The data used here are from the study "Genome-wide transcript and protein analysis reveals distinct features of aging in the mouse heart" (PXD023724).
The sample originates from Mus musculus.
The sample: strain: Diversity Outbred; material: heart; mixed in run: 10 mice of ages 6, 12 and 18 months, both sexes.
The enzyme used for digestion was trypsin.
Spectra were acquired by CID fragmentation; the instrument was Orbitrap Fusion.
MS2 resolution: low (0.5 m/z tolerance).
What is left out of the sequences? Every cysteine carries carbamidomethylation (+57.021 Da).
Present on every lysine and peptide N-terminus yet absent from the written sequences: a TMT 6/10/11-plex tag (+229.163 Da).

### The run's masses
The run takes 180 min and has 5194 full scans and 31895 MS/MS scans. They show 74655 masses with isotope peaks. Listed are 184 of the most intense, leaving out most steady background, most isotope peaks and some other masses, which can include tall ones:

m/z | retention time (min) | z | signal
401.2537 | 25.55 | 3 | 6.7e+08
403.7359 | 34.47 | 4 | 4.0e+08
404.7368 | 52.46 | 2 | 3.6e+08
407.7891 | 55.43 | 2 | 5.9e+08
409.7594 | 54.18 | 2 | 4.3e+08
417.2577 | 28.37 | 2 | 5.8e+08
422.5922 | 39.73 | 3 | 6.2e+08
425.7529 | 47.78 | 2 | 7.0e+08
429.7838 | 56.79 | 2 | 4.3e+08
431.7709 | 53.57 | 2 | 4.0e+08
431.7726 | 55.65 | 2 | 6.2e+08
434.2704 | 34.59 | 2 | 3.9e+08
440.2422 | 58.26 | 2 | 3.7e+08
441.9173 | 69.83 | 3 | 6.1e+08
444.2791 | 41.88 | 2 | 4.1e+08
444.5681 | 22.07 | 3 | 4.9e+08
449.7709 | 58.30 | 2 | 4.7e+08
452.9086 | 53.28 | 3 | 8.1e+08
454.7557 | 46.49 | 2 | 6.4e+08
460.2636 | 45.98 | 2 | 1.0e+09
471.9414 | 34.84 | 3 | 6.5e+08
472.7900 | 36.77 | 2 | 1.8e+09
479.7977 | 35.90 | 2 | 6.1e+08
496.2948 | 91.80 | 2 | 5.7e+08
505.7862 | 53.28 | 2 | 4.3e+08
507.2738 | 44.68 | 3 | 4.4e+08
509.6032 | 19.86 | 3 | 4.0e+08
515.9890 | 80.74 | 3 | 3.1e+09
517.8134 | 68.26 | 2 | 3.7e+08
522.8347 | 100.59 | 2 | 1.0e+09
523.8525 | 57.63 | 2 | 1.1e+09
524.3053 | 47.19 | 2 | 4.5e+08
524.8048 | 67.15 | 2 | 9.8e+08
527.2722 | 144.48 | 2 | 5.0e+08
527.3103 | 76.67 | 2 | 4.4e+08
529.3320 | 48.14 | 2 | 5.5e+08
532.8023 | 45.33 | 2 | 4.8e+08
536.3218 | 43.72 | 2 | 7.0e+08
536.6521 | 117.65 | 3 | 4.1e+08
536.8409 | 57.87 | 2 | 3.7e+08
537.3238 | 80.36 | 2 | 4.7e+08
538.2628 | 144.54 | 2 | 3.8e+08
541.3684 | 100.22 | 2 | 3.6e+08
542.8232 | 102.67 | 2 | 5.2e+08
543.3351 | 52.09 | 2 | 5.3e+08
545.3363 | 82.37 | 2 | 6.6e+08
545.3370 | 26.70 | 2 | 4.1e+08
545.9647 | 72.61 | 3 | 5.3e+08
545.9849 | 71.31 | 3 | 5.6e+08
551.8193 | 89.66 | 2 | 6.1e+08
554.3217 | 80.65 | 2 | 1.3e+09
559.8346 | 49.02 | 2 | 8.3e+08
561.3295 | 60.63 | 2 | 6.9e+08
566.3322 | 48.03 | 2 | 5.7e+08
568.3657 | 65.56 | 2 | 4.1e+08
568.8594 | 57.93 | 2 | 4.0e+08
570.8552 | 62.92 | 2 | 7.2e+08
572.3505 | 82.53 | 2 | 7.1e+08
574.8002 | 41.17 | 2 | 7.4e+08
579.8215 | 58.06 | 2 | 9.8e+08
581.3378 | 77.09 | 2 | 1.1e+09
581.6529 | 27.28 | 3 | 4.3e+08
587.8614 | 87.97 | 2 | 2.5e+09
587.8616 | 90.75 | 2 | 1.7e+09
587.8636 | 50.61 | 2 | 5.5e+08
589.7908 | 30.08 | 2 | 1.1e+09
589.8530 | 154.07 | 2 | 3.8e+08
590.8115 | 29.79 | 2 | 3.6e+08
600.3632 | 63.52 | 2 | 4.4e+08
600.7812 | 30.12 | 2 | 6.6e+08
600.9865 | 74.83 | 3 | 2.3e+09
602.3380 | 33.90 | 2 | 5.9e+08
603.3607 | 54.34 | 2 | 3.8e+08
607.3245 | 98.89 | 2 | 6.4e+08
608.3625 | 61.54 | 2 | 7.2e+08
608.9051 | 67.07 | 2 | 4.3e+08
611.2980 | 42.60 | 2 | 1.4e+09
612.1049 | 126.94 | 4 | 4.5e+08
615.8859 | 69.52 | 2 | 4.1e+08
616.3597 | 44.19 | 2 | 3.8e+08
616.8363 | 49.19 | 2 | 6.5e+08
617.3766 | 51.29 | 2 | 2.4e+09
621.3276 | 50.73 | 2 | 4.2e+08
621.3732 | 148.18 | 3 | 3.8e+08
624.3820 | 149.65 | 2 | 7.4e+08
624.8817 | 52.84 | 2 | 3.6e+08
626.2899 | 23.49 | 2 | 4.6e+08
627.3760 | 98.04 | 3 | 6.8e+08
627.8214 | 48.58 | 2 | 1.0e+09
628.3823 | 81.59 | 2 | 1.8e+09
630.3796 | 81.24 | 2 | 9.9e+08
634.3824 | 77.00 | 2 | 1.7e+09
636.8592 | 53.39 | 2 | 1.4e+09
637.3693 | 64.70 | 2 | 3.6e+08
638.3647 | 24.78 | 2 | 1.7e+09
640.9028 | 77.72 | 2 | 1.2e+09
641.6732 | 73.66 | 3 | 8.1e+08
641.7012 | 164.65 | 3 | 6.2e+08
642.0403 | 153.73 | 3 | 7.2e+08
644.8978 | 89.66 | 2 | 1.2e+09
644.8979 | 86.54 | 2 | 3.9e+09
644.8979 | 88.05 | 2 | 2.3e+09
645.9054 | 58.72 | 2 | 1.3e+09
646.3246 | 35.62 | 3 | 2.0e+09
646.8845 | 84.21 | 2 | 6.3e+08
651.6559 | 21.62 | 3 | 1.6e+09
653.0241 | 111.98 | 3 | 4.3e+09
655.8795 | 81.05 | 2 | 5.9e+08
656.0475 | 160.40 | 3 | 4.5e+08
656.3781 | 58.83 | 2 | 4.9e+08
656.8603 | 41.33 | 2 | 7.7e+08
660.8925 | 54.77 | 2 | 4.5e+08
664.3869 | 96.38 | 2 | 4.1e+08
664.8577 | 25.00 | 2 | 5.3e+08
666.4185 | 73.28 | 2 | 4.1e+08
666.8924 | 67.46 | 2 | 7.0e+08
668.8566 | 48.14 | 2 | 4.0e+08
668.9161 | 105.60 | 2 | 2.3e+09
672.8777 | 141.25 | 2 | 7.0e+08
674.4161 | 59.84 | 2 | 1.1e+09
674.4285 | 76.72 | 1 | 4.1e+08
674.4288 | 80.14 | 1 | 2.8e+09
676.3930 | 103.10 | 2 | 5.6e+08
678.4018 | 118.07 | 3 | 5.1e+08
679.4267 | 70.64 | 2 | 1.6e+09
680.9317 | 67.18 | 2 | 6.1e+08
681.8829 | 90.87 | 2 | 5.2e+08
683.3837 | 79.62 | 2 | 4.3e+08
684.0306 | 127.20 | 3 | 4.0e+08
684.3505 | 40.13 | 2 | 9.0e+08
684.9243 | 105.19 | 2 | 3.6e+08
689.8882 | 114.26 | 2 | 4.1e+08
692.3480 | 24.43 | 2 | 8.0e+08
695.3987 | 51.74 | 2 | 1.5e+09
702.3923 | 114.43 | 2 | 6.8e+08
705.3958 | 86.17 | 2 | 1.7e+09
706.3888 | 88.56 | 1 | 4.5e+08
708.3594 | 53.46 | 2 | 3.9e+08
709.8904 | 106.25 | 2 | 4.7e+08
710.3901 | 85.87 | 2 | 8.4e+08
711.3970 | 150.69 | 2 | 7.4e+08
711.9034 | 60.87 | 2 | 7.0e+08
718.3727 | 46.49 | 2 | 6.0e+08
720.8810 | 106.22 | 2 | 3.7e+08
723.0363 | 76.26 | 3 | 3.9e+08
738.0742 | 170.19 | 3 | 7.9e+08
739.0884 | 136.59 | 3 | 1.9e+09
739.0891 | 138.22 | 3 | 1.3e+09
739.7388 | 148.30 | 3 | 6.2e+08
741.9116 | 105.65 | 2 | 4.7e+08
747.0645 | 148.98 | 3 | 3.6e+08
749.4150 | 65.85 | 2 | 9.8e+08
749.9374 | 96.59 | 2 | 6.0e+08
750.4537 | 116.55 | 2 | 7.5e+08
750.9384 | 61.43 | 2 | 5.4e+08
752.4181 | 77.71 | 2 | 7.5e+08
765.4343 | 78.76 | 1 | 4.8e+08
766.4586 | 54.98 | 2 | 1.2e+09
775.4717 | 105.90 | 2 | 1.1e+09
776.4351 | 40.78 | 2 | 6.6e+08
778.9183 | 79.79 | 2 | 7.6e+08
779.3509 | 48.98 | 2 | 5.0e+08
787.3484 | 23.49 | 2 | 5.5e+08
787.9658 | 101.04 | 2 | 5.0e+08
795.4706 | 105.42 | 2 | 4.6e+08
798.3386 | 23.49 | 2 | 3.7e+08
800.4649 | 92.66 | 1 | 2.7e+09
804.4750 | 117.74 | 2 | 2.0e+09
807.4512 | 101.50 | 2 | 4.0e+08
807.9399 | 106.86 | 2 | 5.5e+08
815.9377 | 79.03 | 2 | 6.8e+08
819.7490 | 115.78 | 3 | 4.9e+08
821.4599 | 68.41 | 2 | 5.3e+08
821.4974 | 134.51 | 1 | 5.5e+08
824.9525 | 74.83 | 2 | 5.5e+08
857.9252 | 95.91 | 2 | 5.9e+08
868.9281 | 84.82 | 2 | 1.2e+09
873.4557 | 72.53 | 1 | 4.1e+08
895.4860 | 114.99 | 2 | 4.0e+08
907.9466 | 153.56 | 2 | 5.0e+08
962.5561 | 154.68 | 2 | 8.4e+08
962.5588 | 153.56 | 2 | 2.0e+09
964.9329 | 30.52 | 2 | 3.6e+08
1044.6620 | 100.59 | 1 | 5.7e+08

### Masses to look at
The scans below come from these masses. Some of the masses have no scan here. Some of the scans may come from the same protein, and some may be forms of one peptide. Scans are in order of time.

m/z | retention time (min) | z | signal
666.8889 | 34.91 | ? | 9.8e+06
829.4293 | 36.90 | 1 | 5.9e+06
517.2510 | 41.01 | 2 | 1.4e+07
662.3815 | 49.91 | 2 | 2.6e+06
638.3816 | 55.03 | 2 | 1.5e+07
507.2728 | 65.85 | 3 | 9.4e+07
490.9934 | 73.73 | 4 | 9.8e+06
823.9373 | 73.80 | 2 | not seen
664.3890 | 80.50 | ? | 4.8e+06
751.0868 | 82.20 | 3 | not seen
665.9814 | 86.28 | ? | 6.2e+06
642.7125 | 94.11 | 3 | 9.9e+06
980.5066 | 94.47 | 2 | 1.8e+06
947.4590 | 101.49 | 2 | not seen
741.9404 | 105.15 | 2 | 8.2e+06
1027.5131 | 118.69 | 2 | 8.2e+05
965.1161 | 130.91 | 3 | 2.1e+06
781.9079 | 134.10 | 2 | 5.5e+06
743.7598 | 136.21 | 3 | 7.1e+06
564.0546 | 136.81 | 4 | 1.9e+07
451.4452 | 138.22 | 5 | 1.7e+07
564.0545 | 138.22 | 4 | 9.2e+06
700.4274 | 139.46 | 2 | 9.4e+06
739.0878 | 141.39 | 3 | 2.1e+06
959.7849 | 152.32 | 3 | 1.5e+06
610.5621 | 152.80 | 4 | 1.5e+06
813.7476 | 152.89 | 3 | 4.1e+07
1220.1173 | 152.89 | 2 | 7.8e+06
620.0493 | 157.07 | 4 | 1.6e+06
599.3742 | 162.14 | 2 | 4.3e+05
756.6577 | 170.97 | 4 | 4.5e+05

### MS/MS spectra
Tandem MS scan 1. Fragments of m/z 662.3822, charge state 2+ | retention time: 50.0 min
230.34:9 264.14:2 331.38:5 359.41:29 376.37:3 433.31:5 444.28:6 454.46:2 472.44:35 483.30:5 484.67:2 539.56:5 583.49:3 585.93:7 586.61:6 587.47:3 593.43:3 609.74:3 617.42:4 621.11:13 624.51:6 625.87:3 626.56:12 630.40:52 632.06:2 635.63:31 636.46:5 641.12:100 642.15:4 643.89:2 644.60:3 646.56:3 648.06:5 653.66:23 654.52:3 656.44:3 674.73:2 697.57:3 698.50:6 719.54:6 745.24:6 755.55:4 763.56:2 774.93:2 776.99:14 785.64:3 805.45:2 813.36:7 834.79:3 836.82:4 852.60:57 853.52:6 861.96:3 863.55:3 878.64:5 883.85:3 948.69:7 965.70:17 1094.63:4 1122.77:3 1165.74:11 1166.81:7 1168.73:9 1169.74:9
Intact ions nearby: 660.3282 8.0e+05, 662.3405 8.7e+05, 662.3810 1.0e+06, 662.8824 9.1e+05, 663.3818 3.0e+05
Explained peaks: 331.38 -> a1, 359.41 -> b1 or y1-NH3, 376.37 -> y1, 454.46 -> b2-H2O, 472.44 -> b2, 539.56 -> y2, 626.56 -> y3, 653.66 -> precursor-H2O²⁺, 698.50 -> b4, 755.55 -> y4, 785.64 -> b5, 852.60 -> y5, 853.52 -> y5 iso1, 965.70 -> y6
Interpretation: ELPESYK
Probability correct: 99%
Close rivals: none
Source protein: Nucleoside diphosphate-linked moiety X motif 6 (Nudt6, Q8CH40)

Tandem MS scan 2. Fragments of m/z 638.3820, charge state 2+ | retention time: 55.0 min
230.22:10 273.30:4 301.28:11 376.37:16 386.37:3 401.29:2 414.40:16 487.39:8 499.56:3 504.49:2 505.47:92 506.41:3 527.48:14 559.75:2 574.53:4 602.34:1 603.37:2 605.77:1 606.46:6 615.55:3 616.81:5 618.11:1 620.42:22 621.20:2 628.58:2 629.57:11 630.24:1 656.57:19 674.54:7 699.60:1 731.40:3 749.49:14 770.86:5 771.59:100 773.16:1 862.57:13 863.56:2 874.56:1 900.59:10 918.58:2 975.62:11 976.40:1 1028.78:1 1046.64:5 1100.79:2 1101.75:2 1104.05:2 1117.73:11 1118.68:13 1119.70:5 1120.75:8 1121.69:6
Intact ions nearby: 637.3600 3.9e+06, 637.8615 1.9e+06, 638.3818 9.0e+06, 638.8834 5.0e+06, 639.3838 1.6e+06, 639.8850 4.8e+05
Explained peaks: 273.30 -> a1, 301.28 -> b1, 376.37 -> y1, 386.37 -> a2, 414.40 -> b2, 487.39 -> y2-H2O, 499.56 -> a3, 505.47 -> y2, 506.41 -> y2 iso1, 527.48 -> b3, 620.42 -> y3, 629.57 -> precursor-H2O²⁺, 656.57 -> b4, 731.40 -> y4-H2O, 749.49 -> y4, 771.59 -> b5, 862.57 -> y5, 863.56 -> y5 iso1, 900.59 -> b6, 975.62 -> y6
Interpretation: ALLEN(deam)EK
Probability correct: 99%
Close rivals: none
Source protein: Moesin (Msn, P26041)

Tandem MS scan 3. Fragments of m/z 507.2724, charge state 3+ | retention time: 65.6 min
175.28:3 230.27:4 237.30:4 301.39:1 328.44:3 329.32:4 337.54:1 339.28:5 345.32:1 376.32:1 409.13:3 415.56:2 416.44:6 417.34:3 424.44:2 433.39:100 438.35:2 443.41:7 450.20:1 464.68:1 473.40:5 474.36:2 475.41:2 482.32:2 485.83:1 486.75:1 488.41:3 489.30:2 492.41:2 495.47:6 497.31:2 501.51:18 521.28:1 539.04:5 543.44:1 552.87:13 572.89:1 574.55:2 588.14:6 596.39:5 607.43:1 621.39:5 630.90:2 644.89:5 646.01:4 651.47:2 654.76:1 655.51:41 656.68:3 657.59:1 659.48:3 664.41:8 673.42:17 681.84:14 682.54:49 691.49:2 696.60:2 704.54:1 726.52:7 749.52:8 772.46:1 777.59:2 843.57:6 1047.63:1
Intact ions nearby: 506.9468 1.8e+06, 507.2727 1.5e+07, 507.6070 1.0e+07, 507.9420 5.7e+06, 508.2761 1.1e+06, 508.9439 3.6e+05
Explained peaks: none
Interpretation: no reliable match

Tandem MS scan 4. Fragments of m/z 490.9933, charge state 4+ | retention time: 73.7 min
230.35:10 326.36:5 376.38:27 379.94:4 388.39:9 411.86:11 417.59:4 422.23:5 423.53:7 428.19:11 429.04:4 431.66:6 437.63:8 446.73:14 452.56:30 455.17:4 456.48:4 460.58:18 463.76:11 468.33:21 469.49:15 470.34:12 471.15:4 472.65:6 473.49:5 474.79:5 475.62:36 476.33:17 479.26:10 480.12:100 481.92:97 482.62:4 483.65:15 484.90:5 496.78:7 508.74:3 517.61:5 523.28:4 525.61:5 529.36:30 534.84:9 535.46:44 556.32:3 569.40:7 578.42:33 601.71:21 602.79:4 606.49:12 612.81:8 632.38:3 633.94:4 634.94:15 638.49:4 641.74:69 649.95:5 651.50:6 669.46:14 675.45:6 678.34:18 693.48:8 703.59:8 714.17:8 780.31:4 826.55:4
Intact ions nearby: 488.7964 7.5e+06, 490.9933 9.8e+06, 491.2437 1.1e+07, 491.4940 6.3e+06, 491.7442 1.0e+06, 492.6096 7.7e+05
Explained peaks: 376.38 -> y1, 388.39 -> b2, 529.36 -> y2, 534.84 -> y6²⁺, 535.46 -> b3, 578.42 -> y7²⁺, 606.49 -> b4, 634.94 -> y8²⁺, 669.46 -> y9-H2O²⁺, 675.45 -> b5-H2O, 678.34 -> y9²⁺, 693.48 -> b5, 714.17 -> y10²⁺, 826.55 -> y4
Interpretation: GTFASLSELHCDK with a calcium ion in place of two protons (+37.947 Da); the site is not settled
Probability correct: 90%
Close rivals: none
Source protein: Hemoglobin subunit beta-1 (Hbb-b1, P02088) (or a close relative)

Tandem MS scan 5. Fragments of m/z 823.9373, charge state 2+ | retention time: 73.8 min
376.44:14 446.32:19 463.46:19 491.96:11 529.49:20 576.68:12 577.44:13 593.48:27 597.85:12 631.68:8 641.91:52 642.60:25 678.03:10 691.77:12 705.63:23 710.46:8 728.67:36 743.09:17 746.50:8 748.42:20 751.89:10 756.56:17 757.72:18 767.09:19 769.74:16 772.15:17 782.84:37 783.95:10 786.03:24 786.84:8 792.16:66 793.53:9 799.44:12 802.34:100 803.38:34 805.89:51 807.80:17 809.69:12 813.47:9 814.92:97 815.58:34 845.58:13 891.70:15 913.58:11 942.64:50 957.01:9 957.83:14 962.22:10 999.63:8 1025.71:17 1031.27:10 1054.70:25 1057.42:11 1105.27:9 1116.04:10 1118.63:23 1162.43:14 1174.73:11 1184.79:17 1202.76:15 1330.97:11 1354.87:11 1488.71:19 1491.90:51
Explained peaks: 376.44 -> y1, 463.46 -> y2, 576.68 -> y3, 593.48 -> b3, 705.63 -> y4, 756.56 -> b4, 814.92 -> precursor-H2O²⁺, 891.70 -> y6, 942.64 -> b6, 1054.70 -> y7, 1184.79 -> b8 or y8-NH3
Interpretation: SEFYADEISK
Probability correct: 99%
Close rivals: none
Source protein: Acyl-coenzyme A thioesterase 2, mitochondrial (Acot2, Q9QYR9) (or a close relative)

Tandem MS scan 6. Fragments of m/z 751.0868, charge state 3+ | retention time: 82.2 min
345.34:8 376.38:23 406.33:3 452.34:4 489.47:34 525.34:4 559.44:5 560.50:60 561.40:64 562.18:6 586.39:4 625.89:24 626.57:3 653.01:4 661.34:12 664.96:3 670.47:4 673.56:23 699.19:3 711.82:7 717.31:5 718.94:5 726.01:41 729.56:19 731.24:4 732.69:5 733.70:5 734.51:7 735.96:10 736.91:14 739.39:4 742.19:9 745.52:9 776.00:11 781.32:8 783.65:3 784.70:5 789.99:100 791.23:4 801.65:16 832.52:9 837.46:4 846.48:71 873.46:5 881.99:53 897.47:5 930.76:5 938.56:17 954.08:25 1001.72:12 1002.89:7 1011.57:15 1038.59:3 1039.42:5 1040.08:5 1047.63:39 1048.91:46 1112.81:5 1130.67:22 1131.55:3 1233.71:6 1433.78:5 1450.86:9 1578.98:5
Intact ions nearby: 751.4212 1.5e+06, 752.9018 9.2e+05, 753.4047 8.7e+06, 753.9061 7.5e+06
Explained peaks: 345.34 -> b1, 376.38 -> y1, 489.47 -> y2, 560.50 -> y3, 561.40 -> b7²⁺, 586.39 -> b3, 625.89 -> b8²⁺, 661.34 -> b9²⁺, 673.56 -> y4, 699.19 -> y10²⁺, 726.01 -> b10²⁺, 745.52 -> precursor-H2O³⁺, 783.65 -> y5-H2O, 784.70 -> y5-NH3, 789.99 -> b11²⁺, 801.65 -> y5, 846.48 -> b12²⁺, 881.99 -> b13²⁺, 930.76 -> y6, 938.56 -> b14²⁺, 954.08 -> y14²⁺, 1001.72 -> y7, 1002.89 -> y7 iso1, 1112.81 -> y8-H2O, 1130.67 -> y8, 1131.55 -> y8 iso1, 1233.71 -> b8-NH3, 1433.78 -> b10-NH3, 1450.86 -> b10, 1578.98 -> b11
Interpretation: DLQLRLDEAEQLALK with a potassium ion in place of a proton (+37.956 Da) (unlocalised)
Probability correct: 90%
Close rivals: none
Source protein: Myosin-2 (Myh2, G3UW82)

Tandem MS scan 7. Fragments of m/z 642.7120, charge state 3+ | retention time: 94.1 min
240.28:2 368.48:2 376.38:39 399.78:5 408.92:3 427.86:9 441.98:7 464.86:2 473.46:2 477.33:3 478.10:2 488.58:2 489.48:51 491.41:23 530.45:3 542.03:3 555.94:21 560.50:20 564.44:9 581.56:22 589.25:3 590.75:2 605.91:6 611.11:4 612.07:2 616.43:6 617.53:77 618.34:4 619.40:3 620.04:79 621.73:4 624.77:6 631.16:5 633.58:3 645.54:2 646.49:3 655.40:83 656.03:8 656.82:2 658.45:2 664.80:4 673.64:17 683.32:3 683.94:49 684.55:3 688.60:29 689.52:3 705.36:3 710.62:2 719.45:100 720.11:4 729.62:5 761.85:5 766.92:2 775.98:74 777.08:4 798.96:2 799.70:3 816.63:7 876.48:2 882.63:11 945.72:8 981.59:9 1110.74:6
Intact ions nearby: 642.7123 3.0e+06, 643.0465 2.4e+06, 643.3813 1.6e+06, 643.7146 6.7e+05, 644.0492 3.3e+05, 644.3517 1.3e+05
Explained peaks: 376.38 -> y1, 408.92 -> y6²⁺, 473.46 -> y7²⁺, 489.48 -> y2, 491.41 -> b7²⁺, 555.94 -> b8²⁺, 560.50 -> y3, 564.44 -> b3-NH3, 581.56 -> b3, 617.53 -> y4, 618.34 -> y4 iso1, 620.04 -> b9²⁺, 655.40 -> b10²⁺, 673.64 -> y11²⁺, 683.94 -> b11²⁺, 688.60 -> y5, 689.52 -> y5 iso1, 719.45 -> b12²⁺, 775.98 -> b13²⁺, 816.63 -> y6, 882.63 -> b6, 945.72 -> y7, 981.59 -> b7, 1110.74 -> b8
Interpretation: THLPGFVEQAGALK
Probability correct: 99%
Close rivals: none
Source protein: Peroxiredoxin-5, mitochondrial (Prdx5, P99029)

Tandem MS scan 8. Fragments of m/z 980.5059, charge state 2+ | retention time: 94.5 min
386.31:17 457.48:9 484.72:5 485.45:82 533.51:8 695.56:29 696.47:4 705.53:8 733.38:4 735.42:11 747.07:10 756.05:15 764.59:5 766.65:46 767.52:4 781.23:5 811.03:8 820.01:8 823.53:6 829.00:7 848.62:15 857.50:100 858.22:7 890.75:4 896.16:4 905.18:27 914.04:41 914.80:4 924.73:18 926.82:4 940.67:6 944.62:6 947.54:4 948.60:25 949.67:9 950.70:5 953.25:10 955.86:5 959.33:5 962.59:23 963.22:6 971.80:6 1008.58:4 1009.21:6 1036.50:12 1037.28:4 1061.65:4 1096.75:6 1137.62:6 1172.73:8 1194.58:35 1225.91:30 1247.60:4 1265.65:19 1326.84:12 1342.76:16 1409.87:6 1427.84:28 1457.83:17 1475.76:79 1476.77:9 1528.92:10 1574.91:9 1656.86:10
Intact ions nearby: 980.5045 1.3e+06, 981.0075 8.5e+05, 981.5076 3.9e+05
Explained peaks: 386.31 -> b2, 457.48 -> a3, 485.45 -> b3, 533.51 -> y5, 695.56 -> b5, 696.47 -> b5 iso1, 735.42 -> y7, 766.65 -> b6, 767.52 -> b6 iso1, 823.53 -> b7, 924.73 -> b8, 971.80 -> precursor-H2O²⁺, 1036.50 -> y10, 1096.75 -> b10, 1137.62 -> y11, 1194.58 -> y12, 1225.91 -> b11, 1247.60 -> y13-H2O, 1265.65 -> y13, 1326.84 -> b12, 1409.87 -> b13-H2O, 1427.84 -> b13, 1457.83 -> y15-H2O, 1475.76 -> y15, 1476.77 -> y15 iso1, 1528.92 -> b14, 1574.91 -> y16, 1656.86 -> b15 or y17-NH3
Interpretation: GVVPLAGTDGETTTQGLD
Probability correct: 99%
Close rivals: none
Source protein: Fructose-bisphosphate aldolase C (Aldoc, P05063)

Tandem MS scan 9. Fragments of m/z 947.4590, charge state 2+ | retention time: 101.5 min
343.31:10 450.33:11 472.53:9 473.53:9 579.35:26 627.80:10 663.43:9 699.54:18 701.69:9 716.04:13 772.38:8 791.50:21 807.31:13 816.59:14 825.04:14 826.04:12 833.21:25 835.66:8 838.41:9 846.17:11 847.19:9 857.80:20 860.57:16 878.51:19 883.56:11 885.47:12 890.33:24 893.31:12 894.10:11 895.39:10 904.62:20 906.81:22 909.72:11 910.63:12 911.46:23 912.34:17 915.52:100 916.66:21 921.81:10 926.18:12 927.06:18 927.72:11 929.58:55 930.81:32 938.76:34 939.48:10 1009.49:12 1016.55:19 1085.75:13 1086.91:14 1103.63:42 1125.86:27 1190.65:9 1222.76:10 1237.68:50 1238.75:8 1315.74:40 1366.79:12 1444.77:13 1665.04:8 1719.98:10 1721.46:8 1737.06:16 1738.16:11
Explained peaks: 450.33 -> y3, 579.35 -> y4, 699.54 -> b5, 791.50 -> y6, 878.51 -> y7, 885.47 -> b6, 938.76 -> precursor-H2O²⁺, 1009.49 -> y8, 1016.55 -> b7, 1103.63 -> b8, 1315.74 -> b10, 1366.79 -> y11, 1444.77 -> b11, 1719.98 -> b13
Interpretation: GQLGNWMSPDEFQR
Probability correct: 99%
Close rivals: none
Source protein: Phosphoenolpyruvate carboxykinase [GTP], mitochondrial (Pck2, Q8BH04)

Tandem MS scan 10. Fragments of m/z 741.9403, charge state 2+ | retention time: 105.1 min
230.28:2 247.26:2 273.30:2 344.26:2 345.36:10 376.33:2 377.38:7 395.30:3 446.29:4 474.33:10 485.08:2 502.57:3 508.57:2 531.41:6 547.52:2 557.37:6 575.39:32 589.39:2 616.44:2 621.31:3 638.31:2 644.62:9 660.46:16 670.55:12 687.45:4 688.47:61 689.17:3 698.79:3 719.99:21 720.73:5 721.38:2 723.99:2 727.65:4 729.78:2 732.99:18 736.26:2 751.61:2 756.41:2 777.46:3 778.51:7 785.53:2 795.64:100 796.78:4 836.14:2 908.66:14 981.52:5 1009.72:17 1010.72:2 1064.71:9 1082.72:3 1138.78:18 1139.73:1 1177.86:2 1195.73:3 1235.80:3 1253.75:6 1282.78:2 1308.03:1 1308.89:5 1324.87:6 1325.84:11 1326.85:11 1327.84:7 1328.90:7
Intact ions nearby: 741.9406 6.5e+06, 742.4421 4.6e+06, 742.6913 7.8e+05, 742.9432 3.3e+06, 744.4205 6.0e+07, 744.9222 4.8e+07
Explained peaks: 345.36 -> b1, 446.29 -> a2, 474.33 -> b2, 547.52 -> a3, 557.37 -> b3-H2O, 575.39 -> b3, 660.46 -> a4, 670.55 -> b4-H2O, 688.47 -> b4, 732.99 -> precursor-H2O²⁺, 778.51 -> y7-NH3, 785.53 -> b5, 795.64 -> y7, 796.78 -> y7 iso1, 908.66 -> y8, 981.52 -> b7, 1009.72 -> y9, 1010.72 -> y9 iso1, 1064.71 -> b8-H2O, 1082.72 -> b8, 1138.78 -> y10, 1139.73 -> y10 iso1, 1195.73 -> b9, 1308.89 -> b10
Interpretation: DETIPPVTILR
Probability correct: 99%
Close rivals: none
Source protein: Acyl-coenzyme A thioesterase 1 (Acot1, O55137)

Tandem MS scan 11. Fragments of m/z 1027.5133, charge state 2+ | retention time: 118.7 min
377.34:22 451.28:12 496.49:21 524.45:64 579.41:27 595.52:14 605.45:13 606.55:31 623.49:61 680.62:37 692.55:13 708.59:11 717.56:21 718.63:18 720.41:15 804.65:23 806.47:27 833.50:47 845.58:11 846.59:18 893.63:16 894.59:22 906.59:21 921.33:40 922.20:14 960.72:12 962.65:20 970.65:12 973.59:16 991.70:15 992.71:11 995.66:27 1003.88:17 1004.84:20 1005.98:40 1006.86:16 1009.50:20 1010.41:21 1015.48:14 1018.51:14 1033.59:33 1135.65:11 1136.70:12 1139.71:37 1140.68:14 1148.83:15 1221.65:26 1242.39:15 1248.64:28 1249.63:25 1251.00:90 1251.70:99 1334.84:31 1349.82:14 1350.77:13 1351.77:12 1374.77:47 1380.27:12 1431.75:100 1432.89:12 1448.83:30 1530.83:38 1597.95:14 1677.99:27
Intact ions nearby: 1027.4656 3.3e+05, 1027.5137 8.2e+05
Explained peaks: 377.34 -> b1, 496.49 -> a2, 524.45 -> b2, 595.52 -> a3, 605.45 -> b3-H2O, 606.55 -> y5, 623.49 -> b3, 680.62 -> b4, 720.41 -> y6, 833.50 -> y7, 906.59 -> b6, 962.65 -> y8, 1018.51 -> precursor-H2O²⁺, 1033.59 -> y9, 1221.65 -> b9, 1334.84 -> b10, 1374.77 -> y12, 1431.75 -> y13, 1432.89 -> y13 iso1, 1448.83 -> b11, 1530.83 -> y14, 1677.99 -> y15
Interpretation: FFVGPEDAEINPGNYR
Probability correct: 99%
Close rivals: none
Source protein: Inositol hexakisphosphate and diphosphoinositol-pentakisphosphate kinase 2 (Ppip5k2, Q6ZQB6)

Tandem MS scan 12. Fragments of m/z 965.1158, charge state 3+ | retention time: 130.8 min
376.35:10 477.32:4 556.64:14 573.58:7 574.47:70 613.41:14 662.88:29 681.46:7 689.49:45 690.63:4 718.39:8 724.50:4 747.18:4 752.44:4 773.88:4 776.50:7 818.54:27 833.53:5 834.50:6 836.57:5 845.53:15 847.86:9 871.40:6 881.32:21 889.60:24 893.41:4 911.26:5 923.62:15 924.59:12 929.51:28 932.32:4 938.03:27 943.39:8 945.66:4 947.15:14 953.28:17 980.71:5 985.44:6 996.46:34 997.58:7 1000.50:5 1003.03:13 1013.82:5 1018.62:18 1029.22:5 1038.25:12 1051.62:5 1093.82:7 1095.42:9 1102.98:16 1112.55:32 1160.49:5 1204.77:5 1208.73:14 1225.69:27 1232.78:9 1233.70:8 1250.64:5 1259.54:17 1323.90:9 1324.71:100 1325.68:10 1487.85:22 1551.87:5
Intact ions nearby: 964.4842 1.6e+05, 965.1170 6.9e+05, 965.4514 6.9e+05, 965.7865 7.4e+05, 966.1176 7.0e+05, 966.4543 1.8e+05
Explained peaks: 376.35 -> y1, 477.32 -> y2, 574.47 -> y3, 613.41 -> b8²⁺, 662.88 -> b9²⁺, 689.49 -> y4, 690.63 -> y4 iso1, 724.50 -> b4, 776.50 -> y11-H2O²⁺, 818.54 -> y5, 836.57 -> b12-H2O²⁺, 845.53 -> b12²⁺, 889.60 -> y6, 929.51 -> b13-H2O²⁺, 996.46 -> b6-NH3 or y15-H2O²⁺, 1000.50 -> y7-H2O, 1003.03 -> b14²⁺, 1018.62 -> y7, 1102.98 -> b16²⁺, 1112.55 -> b7, 1160.49 -> b17²⁺, 1204.77 -> y8, 1225.69 -> b8, 1250.64 -> b19-H2O²⁺, 1259.54 -> b19²⁺, 1324.71 -> b9, 1325.68 -> b9 iso1, 1487.85 -> b10, 1551.87 -> y11-H2O
Interpretation: MSEM(ox)CEVLVYDSWEAEDPTK
Probability correct: 80%
Close rivals: M(ox)SEMCEVLVYDSWEAEDPTK - 20%
The site of the modification is ambiguous.
Source protein: NADH dehydrogenase [ubiquinone] 1 alpha subcomplex subunit 10, mitochondrial (Ndufa10, Q99LC3)

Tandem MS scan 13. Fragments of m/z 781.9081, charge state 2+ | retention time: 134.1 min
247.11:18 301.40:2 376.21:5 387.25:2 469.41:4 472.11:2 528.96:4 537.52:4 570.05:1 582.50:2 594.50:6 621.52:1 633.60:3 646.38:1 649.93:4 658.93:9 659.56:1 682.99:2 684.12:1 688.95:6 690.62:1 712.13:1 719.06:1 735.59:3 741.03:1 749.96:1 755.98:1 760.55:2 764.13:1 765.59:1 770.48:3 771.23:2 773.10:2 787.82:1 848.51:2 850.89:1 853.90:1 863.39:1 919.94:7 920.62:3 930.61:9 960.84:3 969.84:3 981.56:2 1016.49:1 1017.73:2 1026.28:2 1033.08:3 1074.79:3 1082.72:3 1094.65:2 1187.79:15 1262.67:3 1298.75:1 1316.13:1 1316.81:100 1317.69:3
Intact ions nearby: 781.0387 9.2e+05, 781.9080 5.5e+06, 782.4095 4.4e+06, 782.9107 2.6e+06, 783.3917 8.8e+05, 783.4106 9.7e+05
Explained peaks: 247.11 -> y2, 376.21 -> y3, 469.41 -> b3, 582.50 -> b4, 930.61 -> b8, 1017.73 -> b9, 1074.79 -> b10, 1094.65 -> y11, 1187.79 -> b11, 1262.67 -> y13, 1316.81 -> b12, 1317.69 -> b12 iso1
Interpretation: APALGGSFSGLEPM
Probability correct: 99%
Close rivals: none
Source protein: Acyl-coenzyme A thioesterase 2, mitochondrial (Acot2, Q9QYR9)

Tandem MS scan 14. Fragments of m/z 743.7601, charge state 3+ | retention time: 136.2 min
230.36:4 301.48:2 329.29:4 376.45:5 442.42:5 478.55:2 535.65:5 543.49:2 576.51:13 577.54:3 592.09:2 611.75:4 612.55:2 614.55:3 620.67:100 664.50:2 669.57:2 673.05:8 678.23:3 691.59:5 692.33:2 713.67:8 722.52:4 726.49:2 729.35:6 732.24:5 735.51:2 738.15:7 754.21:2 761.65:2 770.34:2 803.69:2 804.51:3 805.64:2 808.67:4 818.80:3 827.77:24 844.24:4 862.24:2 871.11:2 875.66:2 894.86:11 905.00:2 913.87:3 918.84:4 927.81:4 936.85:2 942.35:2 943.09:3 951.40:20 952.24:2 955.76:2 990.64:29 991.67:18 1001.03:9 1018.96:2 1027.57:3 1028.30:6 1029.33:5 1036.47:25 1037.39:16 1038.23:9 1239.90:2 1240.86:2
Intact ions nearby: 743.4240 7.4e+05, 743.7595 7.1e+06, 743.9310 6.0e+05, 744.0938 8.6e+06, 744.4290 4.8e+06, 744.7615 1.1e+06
Explained peaks: 329.29 -> b1, 376.45 -> y1, 442.42 -> b2, 543.49 -> b3, 576.51 -> y3, 577.54 -> y3 iso1, 614.55 -> b4, 678.23 -> y10²⁺, 691.59 -> y4, 713.67 -> b11²⁺, 761.65 -> b5, 770.34 -> b12²⁺, 804.51 -> y5, 805.64 -> y5 iso1, 808.67 -> y12²⁺, 827.77 -> b13²⁺, 844.24 -> y13²⁺, 875.66 -> b6, 894.86 -> y14²⁺, 927.81 -> b15²⁺, 951.40 -> y15²⁺
Interpretation: VITAFNEGLNHLDSLK
Probability correct: 99%
Close rivals: none
Source protein: a variant or close relative of Hemoglobin subunit beta-1 (Hbb-b1, P02088)

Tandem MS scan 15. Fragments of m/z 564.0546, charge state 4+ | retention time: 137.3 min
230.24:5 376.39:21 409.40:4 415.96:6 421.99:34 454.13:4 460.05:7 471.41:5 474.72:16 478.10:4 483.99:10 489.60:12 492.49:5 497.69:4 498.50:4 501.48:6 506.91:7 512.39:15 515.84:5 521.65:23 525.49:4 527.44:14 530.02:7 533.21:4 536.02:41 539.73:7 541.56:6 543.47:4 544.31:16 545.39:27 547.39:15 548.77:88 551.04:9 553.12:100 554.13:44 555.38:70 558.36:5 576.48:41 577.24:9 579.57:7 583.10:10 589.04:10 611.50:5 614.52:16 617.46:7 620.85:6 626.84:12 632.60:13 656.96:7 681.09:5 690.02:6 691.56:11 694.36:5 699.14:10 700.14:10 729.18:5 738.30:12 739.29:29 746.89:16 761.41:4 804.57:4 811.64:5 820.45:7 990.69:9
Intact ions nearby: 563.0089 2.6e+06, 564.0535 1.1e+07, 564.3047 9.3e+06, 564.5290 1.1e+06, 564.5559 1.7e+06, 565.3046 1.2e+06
Explained peaks: none
Interpretation: unassigned

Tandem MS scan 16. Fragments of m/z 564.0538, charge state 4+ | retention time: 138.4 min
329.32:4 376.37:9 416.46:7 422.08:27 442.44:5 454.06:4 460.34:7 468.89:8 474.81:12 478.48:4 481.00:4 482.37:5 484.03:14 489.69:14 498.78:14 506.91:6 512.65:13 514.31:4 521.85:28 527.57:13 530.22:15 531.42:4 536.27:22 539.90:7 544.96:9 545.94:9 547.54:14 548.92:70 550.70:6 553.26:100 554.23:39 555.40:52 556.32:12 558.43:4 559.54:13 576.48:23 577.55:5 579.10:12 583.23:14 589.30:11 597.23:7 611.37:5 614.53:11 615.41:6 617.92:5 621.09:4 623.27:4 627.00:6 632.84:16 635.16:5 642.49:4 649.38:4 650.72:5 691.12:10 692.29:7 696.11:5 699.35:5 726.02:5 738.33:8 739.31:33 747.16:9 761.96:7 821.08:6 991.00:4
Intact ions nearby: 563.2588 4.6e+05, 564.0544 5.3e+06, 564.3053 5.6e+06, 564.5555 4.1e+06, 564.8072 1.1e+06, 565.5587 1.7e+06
Explained peaks: 329.32 -> b1, 376.37 -> y1, 422.08 -> y5²⁺ or y9³⁺, 442.44 -> b2, 489.69 -> y2, 547.54 -> y7²⁺ or y12³⁺, 558.43 -> y3-H2O, 576.48 -> y3, 577.55 -> y3 iso1, 614.53 -> b4, 615.41 -> b4 iso1, 747.16 -> y11²⁺
Interpretation: VITAFNDGLNHLDSLK + a calcium ion in place of two protons (+37.947 Da) (site open)
Probability correct: 90%
Close rivals: none
Source protein: Hemoglobin subunit beta-1 (Hbb-b1, P02088) (or a close relative)

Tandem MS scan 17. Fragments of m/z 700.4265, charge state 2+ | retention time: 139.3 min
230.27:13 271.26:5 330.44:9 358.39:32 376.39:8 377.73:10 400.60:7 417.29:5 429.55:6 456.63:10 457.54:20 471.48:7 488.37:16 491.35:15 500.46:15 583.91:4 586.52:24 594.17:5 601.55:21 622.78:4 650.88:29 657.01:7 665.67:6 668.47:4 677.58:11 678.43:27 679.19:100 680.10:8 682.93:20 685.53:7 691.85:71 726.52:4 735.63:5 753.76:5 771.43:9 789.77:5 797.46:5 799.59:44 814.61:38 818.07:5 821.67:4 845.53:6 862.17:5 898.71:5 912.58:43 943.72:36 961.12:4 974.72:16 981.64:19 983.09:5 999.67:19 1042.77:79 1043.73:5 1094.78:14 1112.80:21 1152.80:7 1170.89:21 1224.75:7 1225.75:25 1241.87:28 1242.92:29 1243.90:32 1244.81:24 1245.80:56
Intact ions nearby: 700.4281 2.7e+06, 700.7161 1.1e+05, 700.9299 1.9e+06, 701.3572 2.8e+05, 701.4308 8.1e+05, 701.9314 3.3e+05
Explained peaks: 271.26 -> y2-NH3, 330.44 -> a1, 358.39 -> b1, 429.55 -> a2, 457.54 -> b2, 471.48 -> y4-NH3, 488.37 -> y4, 586.52 -> b3, 601.55 -> y5, 691.85 -> precursor-H2O²⁺, 799.59 -> b5, 814.61 -> y7, 912.58 -> b6, 943.72 -> y8, 981.64 -> b7-H2O, 999.67 -> b7, 1042.77 -> y9, 1043.73 -> y9 iso1, 1094.78 -> b8-H2O, 1112.80 -> b8, 1225.75 -> b9
Interpretation: QVENVLSLLR
Probability correct: 99%
Close rivals: none
Source protein: Adenine nucleotide translocase lysine N-methyltransferase (Antkmt, Q501J2)

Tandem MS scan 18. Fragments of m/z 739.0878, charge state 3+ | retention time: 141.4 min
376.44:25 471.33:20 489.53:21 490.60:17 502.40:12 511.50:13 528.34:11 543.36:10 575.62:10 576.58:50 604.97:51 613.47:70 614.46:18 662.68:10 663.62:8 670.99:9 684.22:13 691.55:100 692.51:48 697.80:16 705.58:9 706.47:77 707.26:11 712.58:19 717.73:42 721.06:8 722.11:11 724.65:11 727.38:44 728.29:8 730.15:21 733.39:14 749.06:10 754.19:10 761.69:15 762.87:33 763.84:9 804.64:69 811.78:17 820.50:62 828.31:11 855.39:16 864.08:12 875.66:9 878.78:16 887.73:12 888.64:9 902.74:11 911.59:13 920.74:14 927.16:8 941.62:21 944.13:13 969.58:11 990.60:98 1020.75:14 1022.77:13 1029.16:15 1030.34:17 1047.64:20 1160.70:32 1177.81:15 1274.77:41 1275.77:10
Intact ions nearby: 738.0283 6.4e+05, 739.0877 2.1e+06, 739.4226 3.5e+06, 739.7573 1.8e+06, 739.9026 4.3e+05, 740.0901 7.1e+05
Compared with scan 16, the neutral mass is about 37.94 Da lighter. Recurring here: that scan's y1, y2 and y3.
Explained peaks: 376.44 -> y1, 471.33 -> y6²⁺ or y2-H2O, 489.53 -> y2, 528.34 -> y7²⁺, 543.36 -> b3, 576.58 -> y3, 613.47 -> y9²⁺, 670.99 -> y10²⁺, 691.55 -> y4, 692.51 -> y4 iso1, 706.47 -> b11²⁺, 733.39 -> precursor-H2O³⁺, 761.69 -> b5, 762.87 -> b12²⁺, 804.64 -> y5, 820.50 -> b13²⁺, 864.08 -> b14²⁺, 875.66 -> b6, 887.73 -> y14²⁺, 911.59 -> b15-H2O²⁺, 920.74 -> b15²⁺, 941.62 -> y6, 944.13 -> y15²⁺, 990.60 -> b7, 1047.64 -> b8, 1160.70 -> b9, 1274.77 -> b10, 1275.77 -> b10 iso1
Interpretation: VITAFNDGLNHLDSLK
Probability correct: 99%
Close rivals: none
Source protein: Hemoglobin subunit beta-1 (Hbb-b1, P02088) (or a close relative)

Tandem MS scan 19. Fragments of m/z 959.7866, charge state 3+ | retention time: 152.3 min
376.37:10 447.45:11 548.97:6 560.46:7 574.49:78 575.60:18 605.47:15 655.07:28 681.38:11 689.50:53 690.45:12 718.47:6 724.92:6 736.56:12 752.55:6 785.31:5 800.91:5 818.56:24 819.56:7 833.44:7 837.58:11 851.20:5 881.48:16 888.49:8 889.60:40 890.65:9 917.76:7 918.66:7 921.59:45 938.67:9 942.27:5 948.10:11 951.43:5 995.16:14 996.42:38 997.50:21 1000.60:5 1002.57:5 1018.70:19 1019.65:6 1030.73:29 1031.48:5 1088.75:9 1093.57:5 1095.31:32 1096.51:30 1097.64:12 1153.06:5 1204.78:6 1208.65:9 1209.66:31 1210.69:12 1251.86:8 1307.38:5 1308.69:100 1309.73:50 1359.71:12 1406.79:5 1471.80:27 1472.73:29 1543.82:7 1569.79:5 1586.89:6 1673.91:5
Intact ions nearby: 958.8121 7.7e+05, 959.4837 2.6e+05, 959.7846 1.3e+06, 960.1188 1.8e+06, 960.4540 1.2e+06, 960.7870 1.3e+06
Explained peaks: 376.37 -> y1, 574.49 -> y3, 575.60 -> y3 iso1, 605.47 -> b8²⁺, 655.07 -> b9²⁺, 689.50 -> y4, 736.56 -> b10²⁺, 818.56 -> y5, 819.56 -> y5 iso1, 837.58 -> b12²⁺, 889.60 -> y6, 890.65 -> y6 iso1, 921.59 -> b13-H2O²⁺, 995.16 -> b14²⁺, 1000.60 -> y7-H2O, 1018.70 -> y7, 1019.65 -> y7 iso1, 1030.73 -> b15²⁺, 1095.31 -> b16²⁺, 1204.78 -> y8, 1209.66 -> b8, 1210.69 -> b8 iso1, 1251.86 -> b19²⁺, 1308.69 -> b9, 1309.73 -> b9 iso1, 1406.79 -> y10, 1471.80 -> b10, 1472.73 -> b10 iso1, 1569.79 -> y11, 1586.89 -> b11, 1673.91 -> b12
Interpretation: MSEMCEVLVYDSWEAEDPTK
Probability correct: 99%
Close rivals: none
Source protein: NADH dehydrogenase [ubiquinone] 1 alpha subcomplex subunit 10, mitochondrial (Ndufa10, Q99LC3)

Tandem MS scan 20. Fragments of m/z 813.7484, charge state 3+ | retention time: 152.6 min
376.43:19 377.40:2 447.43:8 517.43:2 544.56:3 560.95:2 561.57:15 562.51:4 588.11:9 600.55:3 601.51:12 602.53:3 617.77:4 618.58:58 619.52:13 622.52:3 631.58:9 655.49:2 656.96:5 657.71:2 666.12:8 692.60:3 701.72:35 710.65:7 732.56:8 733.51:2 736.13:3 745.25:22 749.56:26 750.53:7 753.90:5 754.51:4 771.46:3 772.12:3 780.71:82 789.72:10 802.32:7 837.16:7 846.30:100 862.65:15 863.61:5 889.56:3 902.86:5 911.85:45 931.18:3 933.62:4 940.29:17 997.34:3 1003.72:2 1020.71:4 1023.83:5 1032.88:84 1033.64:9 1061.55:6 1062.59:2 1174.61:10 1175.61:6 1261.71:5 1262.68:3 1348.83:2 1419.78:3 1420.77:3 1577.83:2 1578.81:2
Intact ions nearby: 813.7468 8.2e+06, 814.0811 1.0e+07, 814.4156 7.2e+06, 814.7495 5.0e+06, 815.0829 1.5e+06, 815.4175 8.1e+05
Explained peaks: 376.43 -> y1, 377.40 -> y1 iso1, 447.43 -> y2, 544.56 -> y3-NH3, 561.57 -> y3, 562.51 -> y3 iso1, 588.11 -> b8²⁺, 600.55 -> y4-H2O, 601.51 -> y4-NH3, 602.53 -> y4-NH3 iso1, 618.58 -> y4, 619.52 -> y4 iso1, 622.52 -> b9-H2O²⁺, 631.58 -> b9²⁺, 655.49 -> b3, 666.12 -> b10-H2O²⁺, 701.72 -> b11-H2O²⁺, 710.65 -> b11²⁺, 732.56 -> y5-NH3, 733.51 -> y5-NH3 iso1, 745.25 -> b12-H2O²⁺, 749.56 -> y5, 750.53 -> y5 iso1, 753.90 -> b12²⁺, 780.71 -> b13-H2O²⁺, 789.72 -> b13²⁺, 837.16 -> b14-H2O²⁺, 846.30 -> b14²⁺, 862.65 -> y6, 863.61 -> y6 iso1, 889.56 -> b5, 911.85 -> b15²⁺, 931.18 -> b16-H2O²⁺, 933.62 -> y7, 940.29 -> b16²⁺, 997.34 -> b17²⁺, 1020.71 -> y8, 1032.88 -> b18²⁺, 1061.55 -> b7, 1062.59 -> b7 iso1, 1174.61 -> b8, 1175.61 -> b8 iso1, 1261.71 -> b9, 1262.68 -> b9 iso1, 1348.83 -> b10, 1419.78 -> b11, 1420.77 -> b11 iso1, 1577.83 -> b13, 1578.81 -> b13 iso1
Interpretation: YFDSFGDLSSASAIMGNAK
Probability correct: 99%
Close rivals: none
Source protein: Hemoglobin subunit beta-1 (Hbb-b1, P02088) (or a close relative)

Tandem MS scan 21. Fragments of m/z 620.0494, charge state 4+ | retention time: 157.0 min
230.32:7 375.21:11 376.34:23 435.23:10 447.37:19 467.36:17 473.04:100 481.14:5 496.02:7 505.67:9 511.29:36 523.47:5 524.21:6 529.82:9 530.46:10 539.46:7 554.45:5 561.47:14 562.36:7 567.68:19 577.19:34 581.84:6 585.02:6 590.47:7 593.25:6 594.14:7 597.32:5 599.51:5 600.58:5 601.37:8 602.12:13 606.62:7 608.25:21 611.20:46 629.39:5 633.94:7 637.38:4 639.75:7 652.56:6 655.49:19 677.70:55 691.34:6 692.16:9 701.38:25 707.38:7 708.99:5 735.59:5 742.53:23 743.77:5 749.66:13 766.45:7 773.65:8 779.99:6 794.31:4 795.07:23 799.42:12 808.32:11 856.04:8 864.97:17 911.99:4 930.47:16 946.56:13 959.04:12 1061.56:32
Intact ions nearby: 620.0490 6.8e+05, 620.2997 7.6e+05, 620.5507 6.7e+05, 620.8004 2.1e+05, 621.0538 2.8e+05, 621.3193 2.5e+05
Explained peaks: none
Interpretation: no reliable match

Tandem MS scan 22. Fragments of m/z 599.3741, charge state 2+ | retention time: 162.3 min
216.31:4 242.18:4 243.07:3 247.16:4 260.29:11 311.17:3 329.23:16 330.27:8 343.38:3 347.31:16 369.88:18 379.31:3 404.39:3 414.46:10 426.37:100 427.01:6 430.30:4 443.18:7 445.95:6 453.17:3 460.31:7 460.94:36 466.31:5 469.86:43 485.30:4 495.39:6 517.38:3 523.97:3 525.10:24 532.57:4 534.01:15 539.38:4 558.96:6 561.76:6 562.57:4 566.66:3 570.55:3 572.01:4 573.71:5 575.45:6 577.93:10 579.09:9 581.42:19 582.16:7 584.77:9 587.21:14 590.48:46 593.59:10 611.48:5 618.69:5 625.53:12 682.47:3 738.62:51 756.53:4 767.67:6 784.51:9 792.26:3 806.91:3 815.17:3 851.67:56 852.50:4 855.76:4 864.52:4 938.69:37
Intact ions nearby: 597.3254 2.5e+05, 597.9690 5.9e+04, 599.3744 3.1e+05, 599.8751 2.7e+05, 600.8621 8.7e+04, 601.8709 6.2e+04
Explained peaks: 260.29 -> y2, 329.23 -> y3-H2O, 343.38 -> b1, 347.31 -> y3, 414.46 -> b2, 460.31 -> y4, 590.48 -> precursor-H2O²⁺, 625.53 -> b4, 738.62 -> b5, 784.51 -> y7, 851.67 -> b6, 852.50 -> b6 iso1, 938.69 -> b7
Interpretation: LAPNILSQL
Probability correct: 99%
Close rivals: none
Source protein: Peroxiredoxin-5, mitochondrial (Prdx5, P99029)

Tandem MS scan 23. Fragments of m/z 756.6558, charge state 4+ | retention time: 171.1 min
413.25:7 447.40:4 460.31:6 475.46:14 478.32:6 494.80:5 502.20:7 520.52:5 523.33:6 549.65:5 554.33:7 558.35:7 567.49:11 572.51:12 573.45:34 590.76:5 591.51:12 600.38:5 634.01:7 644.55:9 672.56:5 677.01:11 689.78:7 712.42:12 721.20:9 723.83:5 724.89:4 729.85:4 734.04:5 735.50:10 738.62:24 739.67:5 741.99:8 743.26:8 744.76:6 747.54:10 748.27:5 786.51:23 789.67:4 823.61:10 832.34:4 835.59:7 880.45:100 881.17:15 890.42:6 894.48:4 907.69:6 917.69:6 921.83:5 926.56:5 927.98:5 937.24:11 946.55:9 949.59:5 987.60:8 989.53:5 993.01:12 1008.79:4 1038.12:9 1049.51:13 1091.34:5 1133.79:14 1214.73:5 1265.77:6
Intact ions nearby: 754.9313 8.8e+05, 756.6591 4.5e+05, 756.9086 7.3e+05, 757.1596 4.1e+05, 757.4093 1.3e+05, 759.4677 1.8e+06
Explained peaks: 447.40 -> y4, 460.31 -> b2, 475.46 -> b6²⁺, 644.55 -> y12²⁺, 672.56 -> b4, 712.42 -> y7, 786.51 -> b5, 880.45 -> y16²⁺, 917.69 -> b14²⁺, 926.56 -> y9, 937.24 -> y17²⁺, 949.59 -> b6, 987.60 -> y18²⁺, 993.01 -> b15²⁺, 1038.12 -> y19²⁺, 1049.51 -> b16²⁺
Interpretation: TEVLNYTTIPVYLPEITIGAHQGSR, carrying a sodium ion in place of a proton (+21.982 Da) at an undetermined site
Probability correct: 90%
Close rivals: none
Source protein: NADH dehydrogenase [ubiquinone] 1 alpha subcomplex subunit 10, mitochondrial (Ndufa10, Q99LC3)

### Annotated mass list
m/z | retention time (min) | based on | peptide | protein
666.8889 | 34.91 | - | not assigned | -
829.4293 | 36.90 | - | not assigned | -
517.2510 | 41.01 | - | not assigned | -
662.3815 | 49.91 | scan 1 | ELPESYK | Nudt6
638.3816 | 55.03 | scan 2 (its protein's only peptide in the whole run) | ALLEN(deam)EK | Msn (rests on one peptide)
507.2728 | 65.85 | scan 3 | not assigned | -
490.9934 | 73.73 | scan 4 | GTFASLSELHCDK plus a calcium ion in place of two protons (+37.947 Da), site not determined | Hbb-b1 (or a close relative)
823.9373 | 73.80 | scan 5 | SEFYADEISK | Acot2 (or a close relative)
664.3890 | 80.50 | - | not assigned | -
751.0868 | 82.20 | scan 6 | DLQLRLDEAEQLALK plus a potassium ion in place of a proton (+37.956 Da), site not determined | Myh2
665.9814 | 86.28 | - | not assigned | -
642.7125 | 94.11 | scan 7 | THLPGFVEQAGALK | Prdx5
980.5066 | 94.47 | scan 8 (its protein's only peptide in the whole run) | GVVPLAGTDGETTTQGLD | Aldoc (rests on one peptide)
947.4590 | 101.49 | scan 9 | GQLGNWMSPDEFQR | Pck2
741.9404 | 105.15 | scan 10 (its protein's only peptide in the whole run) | DETIPPVTILR | Acot1 (rests on one peptide)
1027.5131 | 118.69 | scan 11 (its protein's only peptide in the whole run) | FFVGPEDAEINPGNYR | Ppip5k2 (rests on one peptide)
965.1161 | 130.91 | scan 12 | MSEM(ox)CEVLVYDSWEAEDPTK (site uncertain) | Ndufa10
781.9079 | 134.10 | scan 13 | APALGGSFSGLEPM | Acot2
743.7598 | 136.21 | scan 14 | VITAFNEGLNHLDSLK | a variant or close relative of Hbb-b1
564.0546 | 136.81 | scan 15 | not assigned | -
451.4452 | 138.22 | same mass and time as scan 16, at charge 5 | VITAFNDGLNHLDSLK and a calcium ion in place of two protons (+37.947 Da), position not fixed by the fragments | Hbb-b1 (or a close relative)
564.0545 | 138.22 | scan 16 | VITAFNDGLNHLDSLK and a calcium ion in place of two protons (+37.947 Da), position not fixed by the fragments | Hbb-b1 (or a close relative)
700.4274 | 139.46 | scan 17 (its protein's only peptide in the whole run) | QVENVLSLLR | Antkmt (rests on one peptide)
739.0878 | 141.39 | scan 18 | VITAFNDGLNHLDSLK | Hbb-b1 (or a close relative)
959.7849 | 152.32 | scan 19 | MSEMCEVLVYDSWEAEDPTK | Ndufa10
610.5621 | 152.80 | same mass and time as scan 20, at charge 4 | YFDSFGDLSSASAIMGNAK | Hbb-b1 (or a close relative)
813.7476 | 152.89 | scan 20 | YFDSFGDLSSASAIMGNAK | Hbb-b1 (or a close relative)
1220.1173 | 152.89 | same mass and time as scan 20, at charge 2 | YFDSFGDLSSASAIMGNAK | Hbb-b1 (or a close relative)
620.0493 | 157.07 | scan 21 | not assigned | -
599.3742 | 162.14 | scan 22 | LAPNILSQL | Prdx5
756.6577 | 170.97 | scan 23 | TEVLNYTTIPVYLPEITIGAHQGSR plus a sodium ion in place of a proton (+21.982 Da), site not determined | Ndufa10

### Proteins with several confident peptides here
- Scans 4, 14, 16, 18 and 20: 4 peptides of Hemoglobin subunit beta-1 (Hbb-b1, P02088) or of its close relatives.
- Scans 5 and 13: 2 peptides of Acyl-coenzyme A thioesterase 2, mitochondrial (Acot2, Q9QYR9). These scans cover residues 106-119 and 370-379 of its 453 residues. 1 of the peptides could also come from a close relative.
- Scans 7 and 22: 2 peptides of Peroxiredoxin-5, mitochondrial (Prdx5, P99029). These scans cover residues 99-112 and 202-210 of its 210 residues.
- Scans 12, 19 and 23: 2 peptides of NADH dehydrogenase [ubiquinone] 1 alpha subcomplex subunit 10, mitochondrial (Ndufa10, Q99LC3). These scans cover residues 249-268 and 302-326 of its 355 residues.